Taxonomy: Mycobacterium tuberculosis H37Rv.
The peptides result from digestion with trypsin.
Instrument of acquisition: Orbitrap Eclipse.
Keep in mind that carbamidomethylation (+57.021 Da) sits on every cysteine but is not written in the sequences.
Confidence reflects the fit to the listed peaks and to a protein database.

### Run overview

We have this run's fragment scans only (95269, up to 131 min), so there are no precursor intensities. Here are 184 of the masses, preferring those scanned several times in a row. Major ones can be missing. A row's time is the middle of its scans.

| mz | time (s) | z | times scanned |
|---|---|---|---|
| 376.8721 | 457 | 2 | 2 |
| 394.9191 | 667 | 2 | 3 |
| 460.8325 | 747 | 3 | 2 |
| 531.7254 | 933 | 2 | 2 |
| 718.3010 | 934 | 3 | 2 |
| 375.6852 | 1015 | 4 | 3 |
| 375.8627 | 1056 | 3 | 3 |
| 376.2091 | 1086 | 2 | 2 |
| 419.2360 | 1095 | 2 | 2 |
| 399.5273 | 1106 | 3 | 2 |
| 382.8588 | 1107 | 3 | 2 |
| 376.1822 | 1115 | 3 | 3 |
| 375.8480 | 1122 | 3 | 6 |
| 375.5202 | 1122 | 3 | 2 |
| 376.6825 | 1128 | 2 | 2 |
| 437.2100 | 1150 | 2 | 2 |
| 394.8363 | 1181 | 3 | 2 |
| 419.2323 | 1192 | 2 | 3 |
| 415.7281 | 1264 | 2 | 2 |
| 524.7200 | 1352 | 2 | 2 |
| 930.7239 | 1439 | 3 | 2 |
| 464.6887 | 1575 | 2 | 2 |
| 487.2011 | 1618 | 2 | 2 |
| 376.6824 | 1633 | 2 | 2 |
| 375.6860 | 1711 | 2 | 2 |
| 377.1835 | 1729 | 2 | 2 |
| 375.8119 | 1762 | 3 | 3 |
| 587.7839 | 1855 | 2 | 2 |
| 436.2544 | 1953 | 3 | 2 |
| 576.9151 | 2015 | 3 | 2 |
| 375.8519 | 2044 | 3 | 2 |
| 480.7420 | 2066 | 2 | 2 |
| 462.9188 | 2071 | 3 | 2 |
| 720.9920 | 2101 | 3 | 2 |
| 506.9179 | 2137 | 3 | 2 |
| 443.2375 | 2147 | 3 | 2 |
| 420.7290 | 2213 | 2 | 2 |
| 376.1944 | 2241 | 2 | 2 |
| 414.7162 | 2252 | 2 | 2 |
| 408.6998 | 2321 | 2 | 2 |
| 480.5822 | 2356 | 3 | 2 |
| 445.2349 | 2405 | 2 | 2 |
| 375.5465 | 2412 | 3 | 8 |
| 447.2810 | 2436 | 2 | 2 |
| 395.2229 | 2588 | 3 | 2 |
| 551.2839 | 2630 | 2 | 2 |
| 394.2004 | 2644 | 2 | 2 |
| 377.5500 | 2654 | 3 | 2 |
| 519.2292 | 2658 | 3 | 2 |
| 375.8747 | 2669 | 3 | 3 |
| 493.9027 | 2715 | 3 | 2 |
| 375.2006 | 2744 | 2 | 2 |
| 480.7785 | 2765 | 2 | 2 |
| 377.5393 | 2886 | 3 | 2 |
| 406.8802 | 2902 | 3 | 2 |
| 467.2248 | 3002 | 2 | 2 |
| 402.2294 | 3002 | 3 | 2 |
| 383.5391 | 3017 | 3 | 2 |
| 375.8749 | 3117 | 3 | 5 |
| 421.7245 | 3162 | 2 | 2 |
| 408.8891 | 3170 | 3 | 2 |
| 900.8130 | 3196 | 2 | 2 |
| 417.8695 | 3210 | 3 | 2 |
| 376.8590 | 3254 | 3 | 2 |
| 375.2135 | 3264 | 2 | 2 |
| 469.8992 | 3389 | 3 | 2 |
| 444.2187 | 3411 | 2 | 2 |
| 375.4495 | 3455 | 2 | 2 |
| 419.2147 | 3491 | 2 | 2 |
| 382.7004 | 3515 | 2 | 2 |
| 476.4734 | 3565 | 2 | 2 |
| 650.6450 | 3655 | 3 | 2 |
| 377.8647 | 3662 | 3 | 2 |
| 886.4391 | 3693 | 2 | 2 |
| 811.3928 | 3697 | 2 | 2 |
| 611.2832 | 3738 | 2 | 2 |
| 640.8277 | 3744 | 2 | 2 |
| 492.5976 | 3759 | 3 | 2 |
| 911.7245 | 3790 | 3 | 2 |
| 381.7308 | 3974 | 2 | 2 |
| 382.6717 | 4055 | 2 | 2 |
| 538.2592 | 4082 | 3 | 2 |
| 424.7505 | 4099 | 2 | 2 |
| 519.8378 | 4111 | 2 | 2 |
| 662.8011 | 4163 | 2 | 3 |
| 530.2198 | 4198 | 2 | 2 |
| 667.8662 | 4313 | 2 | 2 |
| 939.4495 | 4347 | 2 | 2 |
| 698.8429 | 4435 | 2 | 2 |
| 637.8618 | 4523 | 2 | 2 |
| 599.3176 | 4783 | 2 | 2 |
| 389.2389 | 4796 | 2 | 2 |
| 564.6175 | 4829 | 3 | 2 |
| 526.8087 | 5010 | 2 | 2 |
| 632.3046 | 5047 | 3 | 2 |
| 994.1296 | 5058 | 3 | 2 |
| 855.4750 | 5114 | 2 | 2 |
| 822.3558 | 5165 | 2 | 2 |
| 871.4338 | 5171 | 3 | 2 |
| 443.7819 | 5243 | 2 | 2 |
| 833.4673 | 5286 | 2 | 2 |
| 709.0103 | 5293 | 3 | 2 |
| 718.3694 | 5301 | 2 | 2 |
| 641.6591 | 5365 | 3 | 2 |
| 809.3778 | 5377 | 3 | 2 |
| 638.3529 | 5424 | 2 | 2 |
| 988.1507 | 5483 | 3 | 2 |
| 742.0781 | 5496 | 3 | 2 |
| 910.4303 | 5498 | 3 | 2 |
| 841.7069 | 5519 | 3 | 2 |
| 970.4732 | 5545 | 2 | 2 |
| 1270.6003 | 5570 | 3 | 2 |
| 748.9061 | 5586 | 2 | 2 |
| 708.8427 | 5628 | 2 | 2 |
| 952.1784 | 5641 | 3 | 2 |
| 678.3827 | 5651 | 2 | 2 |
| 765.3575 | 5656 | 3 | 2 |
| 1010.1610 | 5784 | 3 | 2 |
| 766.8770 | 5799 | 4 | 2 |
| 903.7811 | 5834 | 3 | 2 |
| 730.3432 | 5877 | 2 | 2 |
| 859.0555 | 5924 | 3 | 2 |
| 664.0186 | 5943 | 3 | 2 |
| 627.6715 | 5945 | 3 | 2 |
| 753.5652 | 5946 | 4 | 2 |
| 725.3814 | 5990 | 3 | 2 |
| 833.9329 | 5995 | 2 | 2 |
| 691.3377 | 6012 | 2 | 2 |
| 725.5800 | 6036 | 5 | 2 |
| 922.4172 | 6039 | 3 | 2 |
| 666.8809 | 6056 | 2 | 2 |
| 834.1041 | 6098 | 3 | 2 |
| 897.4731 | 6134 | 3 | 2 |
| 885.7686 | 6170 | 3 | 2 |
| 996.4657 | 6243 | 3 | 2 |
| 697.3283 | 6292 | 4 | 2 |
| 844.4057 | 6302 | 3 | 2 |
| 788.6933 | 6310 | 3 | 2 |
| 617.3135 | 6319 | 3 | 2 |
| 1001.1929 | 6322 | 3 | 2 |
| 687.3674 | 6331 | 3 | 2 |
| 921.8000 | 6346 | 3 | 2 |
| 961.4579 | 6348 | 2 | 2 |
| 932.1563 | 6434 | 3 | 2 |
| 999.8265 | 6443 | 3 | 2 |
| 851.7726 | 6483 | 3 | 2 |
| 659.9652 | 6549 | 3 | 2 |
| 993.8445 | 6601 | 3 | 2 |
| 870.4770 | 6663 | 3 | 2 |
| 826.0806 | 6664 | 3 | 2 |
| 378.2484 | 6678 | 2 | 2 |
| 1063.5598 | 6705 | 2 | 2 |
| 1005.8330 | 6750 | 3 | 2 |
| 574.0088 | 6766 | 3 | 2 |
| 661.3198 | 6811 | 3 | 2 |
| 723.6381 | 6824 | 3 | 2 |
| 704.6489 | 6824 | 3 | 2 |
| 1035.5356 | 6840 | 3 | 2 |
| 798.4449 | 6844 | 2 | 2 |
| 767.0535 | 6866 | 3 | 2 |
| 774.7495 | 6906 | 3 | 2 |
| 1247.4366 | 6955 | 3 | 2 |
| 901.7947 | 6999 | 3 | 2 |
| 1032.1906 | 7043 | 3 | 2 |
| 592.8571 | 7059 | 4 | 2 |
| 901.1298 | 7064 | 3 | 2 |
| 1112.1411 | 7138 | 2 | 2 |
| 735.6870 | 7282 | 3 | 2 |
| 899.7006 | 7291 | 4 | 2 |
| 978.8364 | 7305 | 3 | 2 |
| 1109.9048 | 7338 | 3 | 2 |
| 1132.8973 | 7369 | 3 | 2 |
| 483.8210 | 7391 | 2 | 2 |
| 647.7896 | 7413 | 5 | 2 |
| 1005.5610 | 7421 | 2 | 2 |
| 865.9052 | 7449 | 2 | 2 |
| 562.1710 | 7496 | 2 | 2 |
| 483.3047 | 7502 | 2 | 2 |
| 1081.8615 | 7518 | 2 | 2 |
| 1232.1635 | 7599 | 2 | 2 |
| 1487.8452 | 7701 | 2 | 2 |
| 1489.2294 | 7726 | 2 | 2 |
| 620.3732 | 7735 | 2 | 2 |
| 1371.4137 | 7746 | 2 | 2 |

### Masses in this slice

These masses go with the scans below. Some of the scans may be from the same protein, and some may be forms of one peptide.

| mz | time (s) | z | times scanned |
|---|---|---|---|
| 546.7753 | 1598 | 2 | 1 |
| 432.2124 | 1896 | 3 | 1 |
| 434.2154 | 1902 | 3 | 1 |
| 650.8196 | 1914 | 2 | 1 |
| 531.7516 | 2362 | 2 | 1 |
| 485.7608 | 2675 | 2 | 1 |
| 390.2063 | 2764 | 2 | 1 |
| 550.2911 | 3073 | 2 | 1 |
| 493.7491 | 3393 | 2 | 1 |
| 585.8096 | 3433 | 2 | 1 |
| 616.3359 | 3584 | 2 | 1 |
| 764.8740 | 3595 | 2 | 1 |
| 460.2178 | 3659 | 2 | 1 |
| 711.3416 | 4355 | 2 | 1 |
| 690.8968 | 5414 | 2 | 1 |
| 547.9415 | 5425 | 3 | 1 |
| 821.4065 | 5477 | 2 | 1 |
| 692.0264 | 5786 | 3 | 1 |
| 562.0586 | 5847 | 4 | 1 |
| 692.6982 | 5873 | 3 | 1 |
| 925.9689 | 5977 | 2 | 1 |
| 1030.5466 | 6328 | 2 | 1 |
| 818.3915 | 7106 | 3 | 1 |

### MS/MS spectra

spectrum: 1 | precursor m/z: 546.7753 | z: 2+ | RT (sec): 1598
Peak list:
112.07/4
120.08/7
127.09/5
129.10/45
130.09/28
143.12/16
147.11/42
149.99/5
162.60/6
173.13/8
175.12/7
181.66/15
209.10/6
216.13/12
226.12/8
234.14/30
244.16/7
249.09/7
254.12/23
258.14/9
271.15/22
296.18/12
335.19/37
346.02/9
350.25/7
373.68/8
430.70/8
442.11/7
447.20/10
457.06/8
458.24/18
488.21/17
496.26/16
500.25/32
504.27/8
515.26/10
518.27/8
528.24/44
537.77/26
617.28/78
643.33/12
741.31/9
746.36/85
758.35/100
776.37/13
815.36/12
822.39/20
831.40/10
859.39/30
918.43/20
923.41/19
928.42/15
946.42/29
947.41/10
Possible identities:
1. NRPQFDTSK [0.99]
Marked peaks:
147.11,y1
234.14,y2
335.19,y3
822.39,y7
271.15,b2
496.26,b4
643.33,b5
758.35,b6
859.39,b7
946.42,b8
129.10,y1-H2O
130.09,y1-NH3
216.13,y2-H2O
254.12,b2-NH3
928.42,b8-H2O
918.43,a8
537.77,prec-H2O²⁺
226.12,int. PQ
488.21,int. PQFD
120.08,imm. F

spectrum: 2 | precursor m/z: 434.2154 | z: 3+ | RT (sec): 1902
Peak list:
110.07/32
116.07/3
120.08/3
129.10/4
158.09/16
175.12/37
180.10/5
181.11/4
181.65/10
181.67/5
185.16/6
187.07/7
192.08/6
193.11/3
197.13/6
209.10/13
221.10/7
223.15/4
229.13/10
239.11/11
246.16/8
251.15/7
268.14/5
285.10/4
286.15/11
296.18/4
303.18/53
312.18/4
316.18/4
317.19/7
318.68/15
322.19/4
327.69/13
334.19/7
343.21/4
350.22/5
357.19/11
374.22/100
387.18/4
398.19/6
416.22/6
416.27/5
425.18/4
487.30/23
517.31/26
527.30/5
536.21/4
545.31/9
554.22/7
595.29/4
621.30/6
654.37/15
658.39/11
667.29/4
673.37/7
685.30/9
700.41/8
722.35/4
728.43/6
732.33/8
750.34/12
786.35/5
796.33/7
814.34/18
Possible identities:
1. LM(ox)HTEGEIAGAR [0.99]
Marked peaks:
175.12,y1
246.16,y2
303.18,y3
374.22,y4
487.30,y5
673.37,y7
398.19,b3
685.30,b6
814.34,b7
158.09,y1-NH3
229.13,y2-NH3
286.15,y3-NH3
357.19,y4-NH3
197.13,b2-CH4SO
334.19,b3-CH4SO
621.30,b6-CH4SO
667.29,b6-H2O
750.34,b7-CH4SO
796.33,b7-H2O
786.35,a7
187.07,int. EG
221.10,int. HT-H2O
239.11,int. HT
285.10,int. M(ox)H
425.18,int. HTEG
110.07,imm. H

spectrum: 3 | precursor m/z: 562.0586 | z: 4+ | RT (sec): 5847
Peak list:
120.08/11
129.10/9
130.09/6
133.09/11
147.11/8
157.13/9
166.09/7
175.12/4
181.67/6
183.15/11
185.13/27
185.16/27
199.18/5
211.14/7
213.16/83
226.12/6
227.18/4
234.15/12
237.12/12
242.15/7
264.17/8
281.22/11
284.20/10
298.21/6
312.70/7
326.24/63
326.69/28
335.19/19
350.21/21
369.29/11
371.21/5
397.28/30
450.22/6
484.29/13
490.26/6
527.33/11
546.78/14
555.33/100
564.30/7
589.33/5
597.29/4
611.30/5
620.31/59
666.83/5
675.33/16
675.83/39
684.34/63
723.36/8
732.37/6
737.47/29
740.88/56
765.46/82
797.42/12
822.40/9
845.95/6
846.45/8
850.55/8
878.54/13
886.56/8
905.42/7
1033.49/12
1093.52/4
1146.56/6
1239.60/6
Against scan 1, the neutral mass is about 1152.67 Da heavier. Recurring here: that scan's y1, y2, y3 and y7.
Possible identities:
1. VRDLAPLLQFNRPQFDTSK [0.99]
Marked peaks:
147.11,y1
234.15,y2
335.19,y3
450.22,y4
597.29,y5
822.40,y7
546.78,y9²⁺
620.31,y10²⁺
684.34,y11²⁺
740.88,y12²⁺
797.42,y13²⁺
845.95,y14²⁺
564.30,y14³⁺
371.21,b3
484.29,b4
555.33,b5
326.69,b6²⁺
765.46,b7
878.54,b8
129.10,y1-H2O
130.09,y1-NH3
675.33,y11-H2O²⁺
675.83,y11-NH3²⁺
732.37,y12-NH3²⁺
120.08,b2-NH3²⁺
527.33,a5
737.47,a7
850.55,a8
157.13,int. LA-CO
183.15,int. PL-CO
185.13,int. LA
199.18,int. LL-CO
211.14,int. PL
226.12,int. PQ
227.18,int. LL
242.15,int. LQ
846.45,y14²⁺ M+1

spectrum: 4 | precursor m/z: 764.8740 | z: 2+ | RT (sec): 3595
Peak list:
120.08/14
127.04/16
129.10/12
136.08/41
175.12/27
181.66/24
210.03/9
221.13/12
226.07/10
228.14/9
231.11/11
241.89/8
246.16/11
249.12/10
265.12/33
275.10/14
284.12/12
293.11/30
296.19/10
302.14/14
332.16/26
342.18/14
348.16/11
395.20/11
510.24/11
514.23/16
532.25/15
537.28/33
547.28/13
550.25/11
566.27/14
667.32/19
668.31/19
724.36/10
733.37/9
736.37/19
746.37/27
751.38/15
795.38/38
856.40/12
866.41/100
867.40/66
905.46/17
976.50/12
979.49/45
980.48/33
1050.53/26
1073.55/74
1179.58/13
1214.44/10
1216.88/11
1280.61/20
Possible identities:
1. FTTEAIAQTGNGYR [0.99]
Marked peaks:
175.12,y1
395.20,y3
566.27,y5
667.32,y6
795.38,y7
866.41,y8
979.49,y9
1050.53,y10
1179.58,y11
1280.61,y12
249.12,b2
550.25,b5
231.11,b2-H2O
332.16,b3-H2O
532.25,b5-H2O
221.13,a2
284.12,int. TEA-H2O
302.14,int. TEA
120.08,imm. F
136.08,imm. Y

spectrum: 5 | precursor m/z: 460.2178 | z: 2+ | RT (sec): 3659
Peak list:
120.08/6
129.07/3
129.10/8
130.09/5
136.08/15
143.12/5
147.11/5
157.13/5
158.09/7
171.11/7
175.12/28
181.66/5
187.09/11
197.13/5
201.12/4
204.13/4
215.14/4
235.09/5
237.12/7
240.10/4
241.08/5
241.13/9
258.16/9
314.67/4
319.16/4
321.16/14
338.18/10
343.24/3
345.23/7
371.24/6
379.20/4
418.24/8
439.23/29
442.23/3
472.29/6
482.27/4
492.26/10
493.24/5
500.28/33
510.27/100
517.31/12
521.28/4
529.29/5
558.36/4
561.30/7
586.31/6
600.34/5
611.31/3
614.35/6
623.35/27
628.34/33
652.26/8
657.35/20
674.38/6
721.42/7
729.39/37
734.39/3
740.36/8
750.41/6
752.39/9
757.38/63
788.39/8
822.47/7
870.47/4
Possible identities:
1. MMAGPAWR [0.90]
Marked peaks:
175.12,y1
529.29,y4
586.31,y5
657.35,y6
788.39,y7
158.09,y1-NH3
235.09,a2
Apparently also in the isolation window: TRLEQEIATYR [z=3] - b2 258.16, y2 338.18, b3 371.24, y3 439.23, b4 500.28, y4 510.27, y5 623.35, b5 628.34, y6 752.39, b6 757.38, b7 870.47

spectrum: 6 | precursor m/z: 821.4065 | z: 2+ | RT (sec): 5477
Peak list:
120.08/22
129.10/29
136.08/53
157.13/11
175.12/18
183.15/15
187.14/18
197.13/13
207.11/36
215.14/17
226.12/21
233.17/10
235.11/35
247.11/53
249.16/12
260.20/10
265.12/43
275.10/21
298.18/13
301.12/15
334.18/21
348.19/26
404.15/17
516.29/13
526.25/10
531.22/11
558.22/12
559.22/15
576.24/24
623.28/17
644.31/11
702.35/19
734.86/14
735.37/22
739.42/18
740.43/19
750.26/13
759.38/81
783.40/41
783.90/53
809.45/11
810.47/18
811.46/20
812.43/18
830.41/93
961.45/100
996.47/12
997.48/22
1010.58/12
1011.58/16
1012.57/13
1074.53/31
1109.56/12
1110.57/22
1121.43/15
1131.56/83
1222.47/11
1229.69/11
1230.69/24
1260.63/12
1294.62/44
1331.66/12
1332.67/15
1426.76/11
Possible identities:
1. AYLYGLMAGGEAGVNR [0.99]
Marked peaks:
175.12,y1
516.29,y5
702.35,y7
759.38,y8
830.41,y9
961.45,y10
1074.53,y11
1131.56,y12
1294.62,y13
235.11,b2
348.19,b3
997.48,b10
207.11,a2
334.18,int. LYG
136.08,imm. Y

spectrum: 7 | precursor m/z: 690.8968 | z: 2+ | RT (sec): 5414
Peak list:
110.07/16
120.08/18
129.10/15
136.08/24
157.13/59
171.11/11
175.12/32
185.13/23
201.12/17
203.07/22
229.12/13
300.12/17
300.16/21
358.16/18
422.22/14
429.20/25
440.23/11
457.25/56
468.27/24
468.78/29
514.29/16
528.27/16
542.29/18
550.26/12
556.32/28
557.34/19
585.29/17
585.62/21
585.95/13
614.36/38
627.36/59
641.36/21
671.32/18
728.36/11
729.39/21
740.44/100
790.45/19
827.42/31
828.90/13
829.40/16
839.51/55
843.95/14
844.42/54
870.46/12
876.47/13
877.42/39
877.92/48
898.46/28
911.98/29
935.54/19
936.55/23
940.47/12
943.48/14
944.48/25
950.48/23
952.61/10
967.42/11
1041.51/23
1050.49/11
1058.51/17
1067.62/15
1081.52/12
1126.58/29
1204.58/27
Possible identities:
1. AIEDLVIAVPQGR [0.99]
Marked peaks:
175.12,y1
457.25,y4
556.32,y5
627.36,y6
740.44,y7
839.51,y8
952.61,y9
1067.62,y10
185.13,b2
429.20,b4
542.29,b5
641.36,b6
440.23,y4-NH3
157.13,a2
514.29,a5
358.16,int. IED

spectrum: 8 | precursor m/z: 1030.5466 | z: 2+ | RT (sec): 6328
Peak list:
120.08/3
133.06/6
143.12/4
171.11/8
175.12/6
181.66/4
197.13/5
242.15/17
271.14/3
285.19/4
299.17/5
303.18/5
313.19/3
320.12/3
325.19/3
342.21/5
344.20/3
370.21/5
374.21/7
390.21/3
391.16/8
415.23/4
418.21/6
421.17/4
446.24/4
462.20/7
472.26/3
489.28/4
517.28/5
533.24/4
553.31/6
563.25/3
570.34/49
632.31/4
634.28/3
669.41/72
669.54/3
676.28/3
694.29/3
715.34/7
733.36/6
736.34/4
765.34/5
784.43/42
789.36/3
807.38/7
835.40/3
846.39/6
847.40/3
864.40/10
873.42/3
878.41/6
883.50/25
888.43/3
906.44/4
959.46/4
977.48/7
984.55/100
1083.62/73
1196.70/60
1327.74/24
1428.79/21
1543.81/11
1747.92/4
Possible identities:
1. VAAAGFDTMLVTVDVPVAGAR [0.99]
Marked peaks:
175.12,y1
303.18,y3
374.21,y4
570.34,y6
669.41,y7
784.43,y8
883.50,y9
984.55,y10
1083.62,y11
1196.70,y12
1327.74,y13
1428.79,y14
1543.81,y15
1747.92,y17
171.11,b2
242.15,b3
313.19,b4
370.21,b5
517.28,b6
632.31,b7
733.36,b8
864.40,b9
977.48,b10
553.31,y6-NH3
715.34,b8-H2O
846.39,b9-H2O
959.46,b10-H2O
143.12,a2
285.19,a4
342.21,a5
489.28,a6
197.13,int. VP
271.14,int. AAAG
299.17,int. VAGA
320.12,int. GFD
325.19,int. PVAG
391.16,int. AGFD
421.17,int. GFDT
120.08,imm. F

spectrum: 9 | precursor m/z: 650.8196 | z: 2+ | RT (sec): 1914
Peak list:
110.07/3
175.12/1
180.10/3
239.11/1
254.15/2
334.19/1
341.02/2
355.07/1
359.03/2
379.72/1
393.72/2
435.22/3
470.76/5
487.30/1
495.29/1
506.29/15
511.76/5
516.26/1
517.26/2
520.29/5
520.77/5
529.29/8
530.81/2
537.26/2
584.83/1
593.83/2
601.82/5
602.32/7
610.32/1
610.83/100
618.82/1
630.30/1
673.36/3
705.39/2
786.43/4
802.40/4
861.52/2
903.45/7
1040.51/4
The same neutral mass as scan 2, at another charge and at about the same time. Shared peaks include that scan's y1, y5 and y7.
Possible identities:
1. LM(ox)HTEGEIAGAR [0.99]
Marked peaks:
175.12,y1
487.30,y5
673.36,y7
802.40,y8
903.45,y9
1040.51,y10
511.76,y10-H2O²⁺
334.19,b3-CH4SO
618.82,prec-CH4SO²⁺
110.07,imm. H

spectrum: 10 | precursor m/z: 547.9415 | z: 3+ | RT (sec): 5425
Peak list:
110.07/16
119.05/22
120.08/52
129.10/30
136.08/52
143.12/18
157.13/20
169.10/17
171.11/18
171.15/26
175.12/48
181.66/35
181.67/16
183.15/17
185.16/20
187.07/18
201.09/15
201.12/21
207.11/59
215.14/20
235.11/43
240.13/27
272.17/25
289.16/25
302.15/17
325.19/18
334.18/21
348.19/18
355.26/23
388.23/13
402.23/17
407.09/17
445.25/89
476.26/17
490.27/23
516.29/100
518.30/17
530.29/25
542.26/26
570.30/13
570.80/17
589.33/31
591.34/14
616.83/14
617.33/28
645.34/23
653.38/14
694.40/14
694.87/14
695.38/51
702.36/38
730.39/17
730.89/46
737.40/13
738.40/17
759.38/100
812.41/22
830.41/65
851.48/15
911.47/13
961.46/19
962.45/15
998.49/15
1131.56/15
Same neutral mass as scan 6, in a different charge state. Shared peaks include scan 6's b3, y1, y5, y7, y8, y9, y10 and y12.
Possible identities:
1. AYLYGLMAGGEAGVNR [0.99]
Marked peaks:
175.12,y1
289.16,y2
388.23,y3
445.25,y4
516.29,y5
645.34,y6
702.36,y7
759.38,y8
830.41,y9
961.46,y10
1131.56,y12
235.11,b2
348.19,b3
812.41,b7
207.11,a2
542.26,prec-NH3³⁺
143.12,int. GL-CO
171.11,int. GL
187.07,int. GE
201.09,int. EA
334.18,int. LYG
136.08,imm. Y

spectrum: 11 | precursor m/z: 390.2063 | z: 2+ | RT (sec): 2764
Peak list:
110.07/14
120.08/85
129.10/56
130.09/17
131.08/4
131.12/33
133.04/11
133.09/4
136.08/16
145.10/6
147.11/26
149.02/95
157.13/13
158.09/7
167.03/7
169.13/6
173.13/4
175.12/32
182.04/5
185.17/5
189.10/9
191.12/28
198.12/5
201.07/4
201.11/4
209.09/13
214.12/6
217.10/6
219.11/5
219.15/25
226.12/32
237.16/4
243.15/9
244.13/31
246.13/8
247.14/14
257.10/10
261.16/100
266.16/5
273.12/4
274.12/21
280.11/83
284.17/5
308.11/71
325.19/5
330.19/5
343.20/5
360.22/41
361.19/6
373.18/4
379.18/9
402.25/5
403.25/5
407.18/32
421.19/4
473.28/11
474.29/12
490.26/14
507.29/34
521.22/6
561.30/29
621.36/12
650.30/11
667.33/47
Possible identities: unknown

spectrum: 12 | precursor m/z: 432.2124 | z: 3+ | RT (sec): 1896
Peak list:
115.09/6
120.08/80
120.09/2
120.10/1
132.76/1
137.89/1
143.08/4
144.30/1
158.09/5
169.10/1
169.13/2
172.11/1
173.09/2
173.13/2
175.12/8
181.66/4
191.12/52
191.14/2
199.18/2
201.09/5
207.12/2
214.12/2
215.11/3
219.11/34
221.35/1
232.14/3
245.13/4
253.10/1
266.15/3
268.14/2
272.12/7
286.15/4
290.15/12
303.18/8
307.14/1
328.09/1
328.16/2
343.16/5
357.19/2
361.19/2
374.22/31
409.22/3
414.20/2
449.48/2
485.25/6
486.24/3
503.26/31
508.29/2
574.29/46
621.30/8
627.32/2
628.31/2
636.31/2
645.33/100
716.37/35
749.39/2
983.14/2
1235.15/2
Possible identities: unidentified
Some peaks fit a peptide that may have been co-isolated: FAAAEAAGR [z=2] - y1 175.12, b2 219.11, y2 232.14, b3 290.15, y3 303.18, b4 361.19, y4 374.22, y5 503.26, y6 574.29, y7 645.33, y8 716.37

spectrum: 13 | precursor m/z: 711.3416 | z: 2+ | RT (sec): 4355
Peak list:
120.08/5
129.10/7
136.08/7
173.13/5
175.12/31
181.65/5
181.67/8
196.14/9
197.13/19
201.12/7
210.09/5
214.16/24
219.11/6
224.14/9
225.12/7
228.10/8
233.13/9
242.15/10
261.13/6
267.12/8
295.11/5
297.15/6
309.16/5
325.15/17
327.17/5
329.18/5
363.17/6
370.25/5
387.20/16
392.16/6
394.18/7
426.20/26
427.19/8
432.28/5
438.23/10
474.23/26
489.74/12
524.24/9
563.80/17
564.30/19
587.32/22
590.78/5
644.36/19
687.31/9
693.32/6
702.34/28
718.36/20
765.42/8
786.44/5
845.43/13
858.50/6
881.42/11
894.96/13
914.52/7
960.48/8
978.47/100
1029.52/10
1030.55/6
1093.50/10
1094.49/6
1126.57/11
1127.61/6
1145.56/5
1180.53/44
Possible identities:
1. QLSDPYMLSPDR [0.99]
Marked peaks:
175.12,y1
387.20,y3
474.23,y4
587.32,y5
718.36,y6
881.42,y7
978.47,y8
489.74,y8²⁺
1093.50,y9
1180.53,y10
242.15,b2
329.18,b3
224.14,b2-H2O
225.12,b2-NH3
426.20,b4-H2O
524.24,b5-NH3
687.31,b6-NH3
214.16,a2
702.34,prec-H2O²⁺
173.13,int. LS-CO
201.12,int. LS
233.13,int. PY-CO
261.13,int. PY
267.12,int. YM-CO
295.11,int. YM
392.16,int. PYM
136.08,imm. Y

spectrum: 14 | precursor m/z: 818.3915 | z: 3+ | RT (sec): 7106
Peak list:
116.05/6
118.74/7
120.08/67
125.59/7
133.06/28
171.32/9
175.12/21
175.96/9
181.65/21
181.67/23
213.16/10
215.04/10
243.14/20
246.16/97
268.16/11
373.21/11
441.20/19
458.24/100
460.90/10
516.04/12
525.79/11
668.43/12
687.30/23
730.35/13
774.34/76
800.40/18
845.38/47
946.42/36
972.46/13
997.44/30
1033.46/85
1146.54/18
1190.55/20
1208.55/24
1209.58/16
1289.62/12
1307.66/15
Possible identities:
1. GGFSGGTIASMLEVLSTASNDPDAR [0.90]
Marked peaks:
175.12,y1
246.16,y2
458.24,y4
687.30,y6
774.34,y7
845.38,y8
946.42,y9
1033.46,y10
1146.54,y11
1208.55,b13
1307.66,b14
441.20,y4-NH3
730.35,b9-H2O
1190.55,b13-H2O
1289.62,b14-H2O
213.16,int. VL
243.14,int. LE
373.21,int. TIAS
120.08,imm. F

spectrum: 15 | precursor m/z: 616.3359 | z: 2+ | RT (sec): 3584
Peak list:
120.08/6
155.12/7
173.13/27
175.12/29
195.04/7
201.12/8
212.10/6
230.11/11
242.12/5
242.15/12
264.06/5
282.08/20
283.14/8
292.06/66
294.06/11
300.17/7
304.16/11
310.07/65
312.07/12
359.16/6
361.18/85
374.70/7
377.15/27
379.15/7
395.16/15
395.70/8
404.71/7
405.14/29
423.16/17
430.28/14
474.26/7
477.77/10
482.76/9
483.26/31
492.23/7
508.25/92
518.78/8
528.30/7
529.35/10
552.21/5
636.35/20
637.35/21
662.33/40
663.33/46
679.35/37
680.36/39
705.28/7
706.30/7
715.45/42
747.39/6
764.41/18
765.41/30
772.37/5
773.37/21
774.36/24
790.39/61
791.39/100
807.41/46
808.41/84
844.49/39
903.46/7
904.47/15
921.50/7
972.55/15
Possible identities:
1. ASTQEVSVAALR [0.90]
Marked peaks:
175.12,y1
430.28,y4
529.35,y5
715.45,y7
844.49,y8
972.55,y9
477.77,y9-H2O²⁺
528.30,y10-H2O²⁺
242.12,b3-H2O

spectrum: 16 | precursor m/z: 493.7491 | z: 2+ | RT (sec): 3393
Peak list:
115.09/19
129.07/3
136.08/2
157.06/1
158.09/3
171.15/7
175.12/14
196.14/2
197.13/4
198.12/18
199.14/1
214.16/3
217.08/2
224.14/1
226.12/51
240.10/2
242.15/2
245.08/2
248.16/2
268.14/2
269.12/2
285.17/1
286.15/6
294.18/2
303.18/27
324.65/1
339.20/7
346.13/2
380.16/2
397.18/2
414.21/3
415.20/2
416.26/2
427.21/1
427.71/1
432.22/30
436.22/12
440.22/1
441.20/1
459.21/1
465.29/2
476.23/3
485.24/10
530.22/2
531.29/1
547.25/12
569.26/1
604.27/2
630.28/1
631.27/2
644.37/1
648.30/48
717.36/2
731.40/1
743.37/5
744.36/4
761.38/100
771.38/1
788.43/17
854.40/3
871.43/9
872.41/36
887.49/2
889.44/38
Possible identities:
1. PQLTDEQR [0.99]
Marked peaks:
175.12,y1
303.18,y2
432.22,y3
547.25,y4
648.30,y5
324.65,y5²⁺
761.38,y6
889.44,y7
226.12,b2
339.20,b3
158.09,y1-NH3
285.17,y2-H2O
286.15,y2-NH3
414.21,y3-H2O
415.20,y3-NH3
530.22,y4-NH3
630.28,y5-H2O
631.27,y5-NH3
743.37,y6-H2O
744.36,y6-NH3
871.43,y7-H2O
872.41,y7-NH3
436.22,y7-H2O²⁺
198.12,a2
485.24,prec-NH3²⁺
214.16,int. QL-CO
217.08,int. TD
242.15,int. QL
245.08,int. DE
346.13,int. TDE
459.21,int. LTDE

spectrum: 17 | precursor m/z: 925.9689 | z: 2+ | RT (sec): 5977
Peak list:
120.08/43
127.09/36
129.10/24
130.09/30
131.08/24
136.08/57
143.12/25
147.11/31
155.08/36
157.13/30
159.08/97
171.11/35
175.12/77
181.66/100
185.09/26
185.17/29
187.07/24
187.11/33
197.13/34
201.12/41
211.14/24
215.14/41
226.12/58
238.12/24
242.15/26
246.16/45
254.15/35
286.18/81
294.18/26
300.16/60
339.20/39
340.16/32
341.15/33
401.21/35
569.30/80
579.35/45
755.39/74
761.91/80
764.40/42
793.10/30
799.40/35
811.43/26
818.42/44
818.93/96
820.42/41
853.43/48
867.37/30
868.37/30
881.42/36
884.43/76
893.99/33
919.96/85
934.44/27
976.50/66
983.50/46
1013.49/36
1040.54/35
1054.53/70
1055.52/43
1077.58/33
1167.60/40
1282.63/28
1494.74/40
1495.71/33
Possible identities:
1. GIVSPDDLAVEWPAPER [0.99]
Marked peaks:
175.12,y1
401.21,y3
755.39,y6
884.43,y7
983.50,y8
1054.53,y9
1167.60,y10
1494.74,y13
171.11,b2
1282.63,b12
339.20,b4-H2O
143.12,a2
300.16,int. DLA

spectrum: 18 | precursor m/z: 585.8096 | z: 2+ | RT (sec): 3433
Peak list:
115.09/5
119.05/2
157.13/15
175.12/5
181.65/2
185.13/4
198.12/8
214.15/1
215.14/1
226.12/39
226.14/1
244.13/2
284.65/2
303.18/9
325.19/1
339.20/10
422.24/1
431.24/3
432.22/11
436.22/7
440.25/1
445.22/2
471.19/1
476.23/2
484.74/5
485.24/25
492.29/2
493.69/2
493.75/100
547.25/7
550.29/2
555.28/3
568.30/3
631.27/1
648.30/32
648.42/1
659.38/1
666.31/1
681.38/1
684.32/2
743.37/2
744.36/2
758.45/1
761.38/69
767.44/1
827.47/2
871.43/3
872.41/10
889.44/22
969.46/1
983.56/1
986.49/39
Compared with scan 16, this peptide measures about 184.12 Da heavier. Recurring here: scan 16's y1, y2, y3, y4, y5, y6 and y7.
Possible identities:
1. ALPQLTDEQR [0.99]
Marked peaks:
175.12,y1
303.18,y2
432.22,y3
547.25,y4
648.30,y5
761.38,y6
889.44,y7
445.22,y7²⁺
986.49,y8
493.75,y8²⁺
550.29,y9²⁺
185.13,b2
631.27,y5-NH3
743.37,y6-H2O
744.36,y6-NH3
871.43,y7-H2O
872.41,y7-NH3
436.22,y7-H2O²⁺
969.46,y8-NH3
484.74,y8-H2O²⁺
485.24,y8-NH3²⁺
157.13,a2
198.12,int. PQ-CO
215.14,int. LT
226.12,int. PQ
339.20,int. LPQ
440.25,int. PQLT
555.28,int. PQLTD
684.32,int. PQLTDE

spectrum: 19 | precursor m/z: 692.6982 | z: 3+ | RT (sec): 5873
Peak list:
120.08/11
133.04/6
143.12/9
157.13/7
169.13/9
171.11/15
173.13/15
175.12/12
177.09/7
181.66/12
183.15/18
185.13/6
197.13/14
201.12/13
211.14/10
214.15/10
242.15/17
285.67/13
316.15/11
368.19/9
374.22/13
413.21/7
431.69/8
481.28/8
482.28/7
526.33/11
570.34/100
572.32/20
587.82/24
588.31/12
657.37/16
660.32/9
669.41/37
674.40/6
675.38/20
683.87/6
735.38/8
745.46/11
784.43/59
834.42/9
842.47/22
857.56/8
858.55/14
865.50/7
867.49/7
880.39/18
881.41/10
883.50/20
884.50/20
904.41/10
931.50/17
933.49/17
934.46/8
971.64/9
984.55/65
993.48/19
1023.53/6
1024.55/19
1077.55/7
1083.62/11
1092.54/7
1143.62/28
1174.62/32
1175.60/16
Against scan 8, this peptide measures about 15.99 Da heavier. Recurring here: that scan's y1, y4, y6, y7, y8, y9, y10 and y11. Moved by the same mass: scan 8's b9 to 880.39, b10 to 993.48.
Possible identities:
1. VAAAGFDTM(ox)LVTVDVPVAGAR [0.99]
Marked peaks:
175.12,y1
374.22,y4
570.34,y6
285.67,y6²⁺
669.41,y7
784.43,y8
883.50,y9
984.55,y10
1083.62,y11
171.11,b2
242.15,b3
880.39,b9
993.48,b10
1092.54,b11
143.12,a2
214.15,a3
169.13,int. VP-CO
173.13,int. VT-CO
197.13,int. VP
201.12,int. VT
316.15,int. TVD
120.08,imm. F
884.50,y9 M+1
Apparently also in the isolation window: RGPDFSPM(ox)LEPVFGADGLR [z=3] - y6 588.31, b6 660.32, y7 735.38, y9 931.50

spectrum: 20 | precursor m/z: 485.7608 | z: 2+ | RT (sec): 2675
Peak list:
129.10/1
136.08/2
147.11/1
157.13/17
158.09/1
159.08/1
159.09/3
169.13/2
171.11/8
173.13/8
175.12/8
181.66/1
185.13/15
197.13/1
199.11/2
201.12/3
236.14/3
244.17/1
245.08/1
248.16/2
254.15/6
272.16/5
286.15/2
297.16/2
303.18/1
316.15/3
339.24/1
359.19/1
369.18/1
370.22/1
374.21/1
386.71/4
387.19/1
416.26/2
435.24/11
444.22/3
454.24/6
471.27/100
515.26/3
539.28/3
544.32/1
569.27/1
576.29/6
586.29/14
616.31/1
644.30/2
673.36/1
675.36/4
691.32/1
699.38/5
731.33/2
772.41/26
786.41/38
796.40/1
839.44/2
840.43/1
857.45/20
Possible identities:
1. TPPVCGALR [0.95]
Marked peaks:
175.12,y1
416.26,y4
576.29,y5
675.36,y6
772.41,y7
386.71,y7²⁺
435.24,y8²⁺
199.11,b2
796.40,b8
158.09,y1-NH3
171.11,a2
Apparently also in the isolation window: SRAEAESWYQTK [z=3] - y1 147.11, y2 248.16, b4 444.22, b5 515.26, y4 539.28, b6 644.30, b7 731.33

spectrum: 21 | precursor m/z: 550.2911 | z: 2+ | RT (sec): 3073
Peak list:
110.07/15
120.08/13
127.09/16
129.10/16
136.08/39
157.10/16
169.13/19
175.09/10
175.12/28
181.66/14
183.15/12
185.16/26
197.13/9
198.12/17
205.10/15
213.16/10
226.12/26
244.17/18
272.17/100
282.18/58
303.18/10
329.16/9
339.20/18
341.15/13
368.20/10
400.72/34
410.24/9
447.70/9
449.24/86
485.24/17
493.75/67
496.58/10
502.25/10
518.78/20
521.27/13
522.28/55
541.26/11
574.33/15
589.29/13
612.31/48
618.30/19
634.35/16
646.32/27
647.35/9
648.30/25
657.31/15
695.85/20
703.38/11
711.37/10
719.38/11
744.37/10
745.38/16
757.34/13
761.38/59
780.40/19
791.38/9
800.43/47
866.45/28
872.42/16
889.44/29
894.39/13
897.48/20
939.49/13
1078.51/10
Against scan 18, the neutral mass is about 71.04 Da lighter. Recurring here: that scan's y1, y2, y5, y6, y7 and y8²⁺.
Possible identities:
1. LPQLTDEQR [0.99]
Marked peaks:
175.12,y1
303.18,y2
648.30,y5
761.38,y6
889.44,y7
493.75,y8²⁺
339.20,b3
872.42,y7-NH3
485.24,y8-NH3²⁺
183.15,a2

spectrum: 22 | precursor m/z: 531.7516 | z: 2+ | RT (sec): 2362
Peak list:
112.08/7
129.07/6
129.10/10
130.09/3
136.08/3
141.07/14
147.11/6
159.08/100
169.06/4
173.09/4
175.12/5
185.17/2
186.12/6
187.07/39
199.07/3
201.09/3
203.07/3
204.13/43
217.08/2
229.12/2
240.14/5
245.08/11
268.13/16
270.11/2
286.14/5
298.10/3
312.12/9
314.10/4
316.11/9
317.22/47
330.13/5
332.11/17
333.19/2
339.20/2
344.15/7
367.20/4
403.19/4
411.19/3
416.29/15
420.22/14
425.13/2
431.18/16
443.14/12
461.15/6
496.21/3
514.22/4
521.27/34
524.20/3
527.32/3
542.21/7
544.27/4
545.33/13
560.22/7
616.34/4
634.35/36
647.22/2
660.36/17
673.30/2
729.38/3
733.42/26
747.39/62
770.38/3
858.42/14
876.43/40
Possible identities:
1. DAESDEVLGK [0.99]
Marked peaks:
147.11,y1
204.13,y2
317.22,y3
416.29,y4
545.33,y5
660.36,y6
747.39,y7
876.43,y8
187.07,b2
316.11,b3
647.22,b6
129.10,y1-H2O
130.09,y1-NH3
186.12,y2-H2O
527.32,y5-H2O
729.38,y7-H2O
858.42,y8-H2O
169.06,b2-H2O
298.10,b3-H2O
159.08,a2
173.09,int. AE-CO
199.07,int. ES-H2O
201.09,int. AE
203.07,int. SD
217.08,int. ES
229.12,int. EV
245.08,int. DE
314.10,int. ESD-H2O
332.11,int. ESD
344.15,int. DEV
431.18,int. SDEV
461.15,int. ESDE

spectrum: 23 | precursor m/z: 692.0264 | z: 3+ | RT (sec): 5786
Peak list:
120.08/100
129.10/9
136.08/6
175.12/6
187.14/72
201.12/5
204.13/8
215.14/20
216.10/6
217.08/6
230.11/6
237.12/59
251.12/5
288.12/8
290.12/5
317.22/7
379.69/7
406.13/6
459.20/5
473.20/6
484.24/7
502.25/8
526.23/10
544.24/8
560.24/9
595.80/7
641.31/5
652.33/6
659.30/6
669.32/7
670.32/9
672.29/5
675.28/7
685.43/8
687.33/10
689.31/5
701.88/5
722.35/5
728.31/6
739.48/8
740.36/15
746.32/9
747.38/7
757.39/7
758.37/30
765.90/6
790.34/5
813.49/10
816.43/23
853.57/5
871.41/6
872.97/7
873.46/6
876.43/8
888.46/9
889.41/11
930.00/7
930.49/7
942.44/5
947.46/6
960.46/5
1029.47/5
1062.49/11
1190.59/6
Compared with scan 22, the neutral mass is about 1011.57 Da heavier. Shared peaks include scan 22's y2, y3, y7 and y8.
Possible identities:
1. GGTNLTQVLKDAESDEVLGK [0.99]
Marked peaks:
204.13,y2
317.22,y3
747.38,y7
876.43,y8
947.46,y9
1062.49,y10
1190.59,y11
595.80,y11²⁺
701.88,y13²⁺
765.90,y14²⁺
816.43,y15²⁺
872.97,y16²⁺
930.00,y17²⁺
216.10,b3
129.10,y1-H2O
757.39,y14-NH3²⁺
Apparently also in the isolation window: TISEAGQAMASTEGNVTGMFA [z=3] - b2 215.14, y2 237.12, b5 502.25, y5 526.23, b7 687.33, b8 758.37, b9 889.41

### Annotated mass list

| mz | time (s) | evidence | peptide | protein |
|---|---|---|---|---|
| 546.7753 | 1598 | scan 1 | NRPQFDTSK | lldD |
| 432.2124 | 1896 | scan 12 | unassigned | - |
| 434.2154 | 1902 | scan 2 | LM(ox)HTEGEIAGAR | lldD |
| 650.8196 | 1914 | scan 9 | LM(ox)HTEGEIAGAR | lldD |
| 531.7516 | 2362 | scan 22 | DAESDEVLGK | mihF |
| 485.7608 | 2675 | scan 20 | TPPVCGALR | lipC |
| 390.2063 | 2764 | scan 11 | unassigned | - |
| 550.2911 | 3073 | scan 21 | LPQLTDEQR | mihF |
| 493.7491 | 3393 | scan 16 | PQLTDEQR | mihF |
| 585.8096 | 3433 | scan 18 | ALPQLTDEQR | mihF |
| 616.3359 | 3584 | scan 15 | ASTQEVSVAALR | lipC |
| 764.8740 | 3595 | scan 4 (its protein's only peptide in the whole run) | FTTEAIAQTGNGYR | Lipid/polyisoprenoid-binding YceI-like domain-containing protein (O07742) (rests on one peptide) |
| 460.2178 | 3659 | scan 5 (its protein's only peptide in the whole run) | MMAGPAWR | nadB (rests on one peptide) |
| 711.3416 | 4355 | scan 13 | QLSDPYMLSPDR | Rv2449c |
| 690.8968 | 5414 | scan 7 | AIEDLVIAVPQGR | lldD |
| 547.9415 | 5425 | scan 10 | AYLYGLMAGGEAGVNR | lldD |
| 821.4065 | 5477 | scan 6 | AYLYGLMAGGEAGVNR | lldD |
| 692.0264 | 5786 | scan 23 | GGTNLTQVLKDAESDEVLGK | mihF |
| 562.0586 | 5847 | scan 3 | VRDLAPLLQFNRPQFDTSK | lldD |
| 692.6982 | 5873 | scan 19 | VAAAGFDTM(ox)LVTVDVPVAGAR | lldD |
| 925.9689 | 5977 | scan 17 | GIVSPDDLAVEWPAPER | lipC |
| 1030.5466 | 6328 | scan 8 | VAAAGFDTMLVTVDVPVAGAR | lldD |
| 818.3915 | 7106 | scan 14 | GGFSGGTIASMLEVLSTASNDPDAR | Rv2449c |

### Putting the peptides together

- Scans 1, 2, 3, 6, 7, 8, 9, 10 and 19: 6 peptides of Putative L-lactate dehydrogenase (lldD, P9WND5). These scans cover residues 10-28, 114-125, 143-155, 176-196 and 357-372 of its 414 residues.
- Scans 13 and 14: 2 peptides of Putative trans-acting enoyl reductase Rv2449c (Rv2449c, O53176). These scans cover residues 178-202 and 204-215 of its 419 residues.
- Scans 15, 17 and 20: 3 peptides of Esterase LipC (lipC, P96402). These scans cover residues 86-123 of its 403 residues.
- Scans 16, 18, 21, 22 and 23: 5 peptides of Integration host factor (mihF, P71658). These scans cover residues 2-11 and 35-54 of its 105 residues.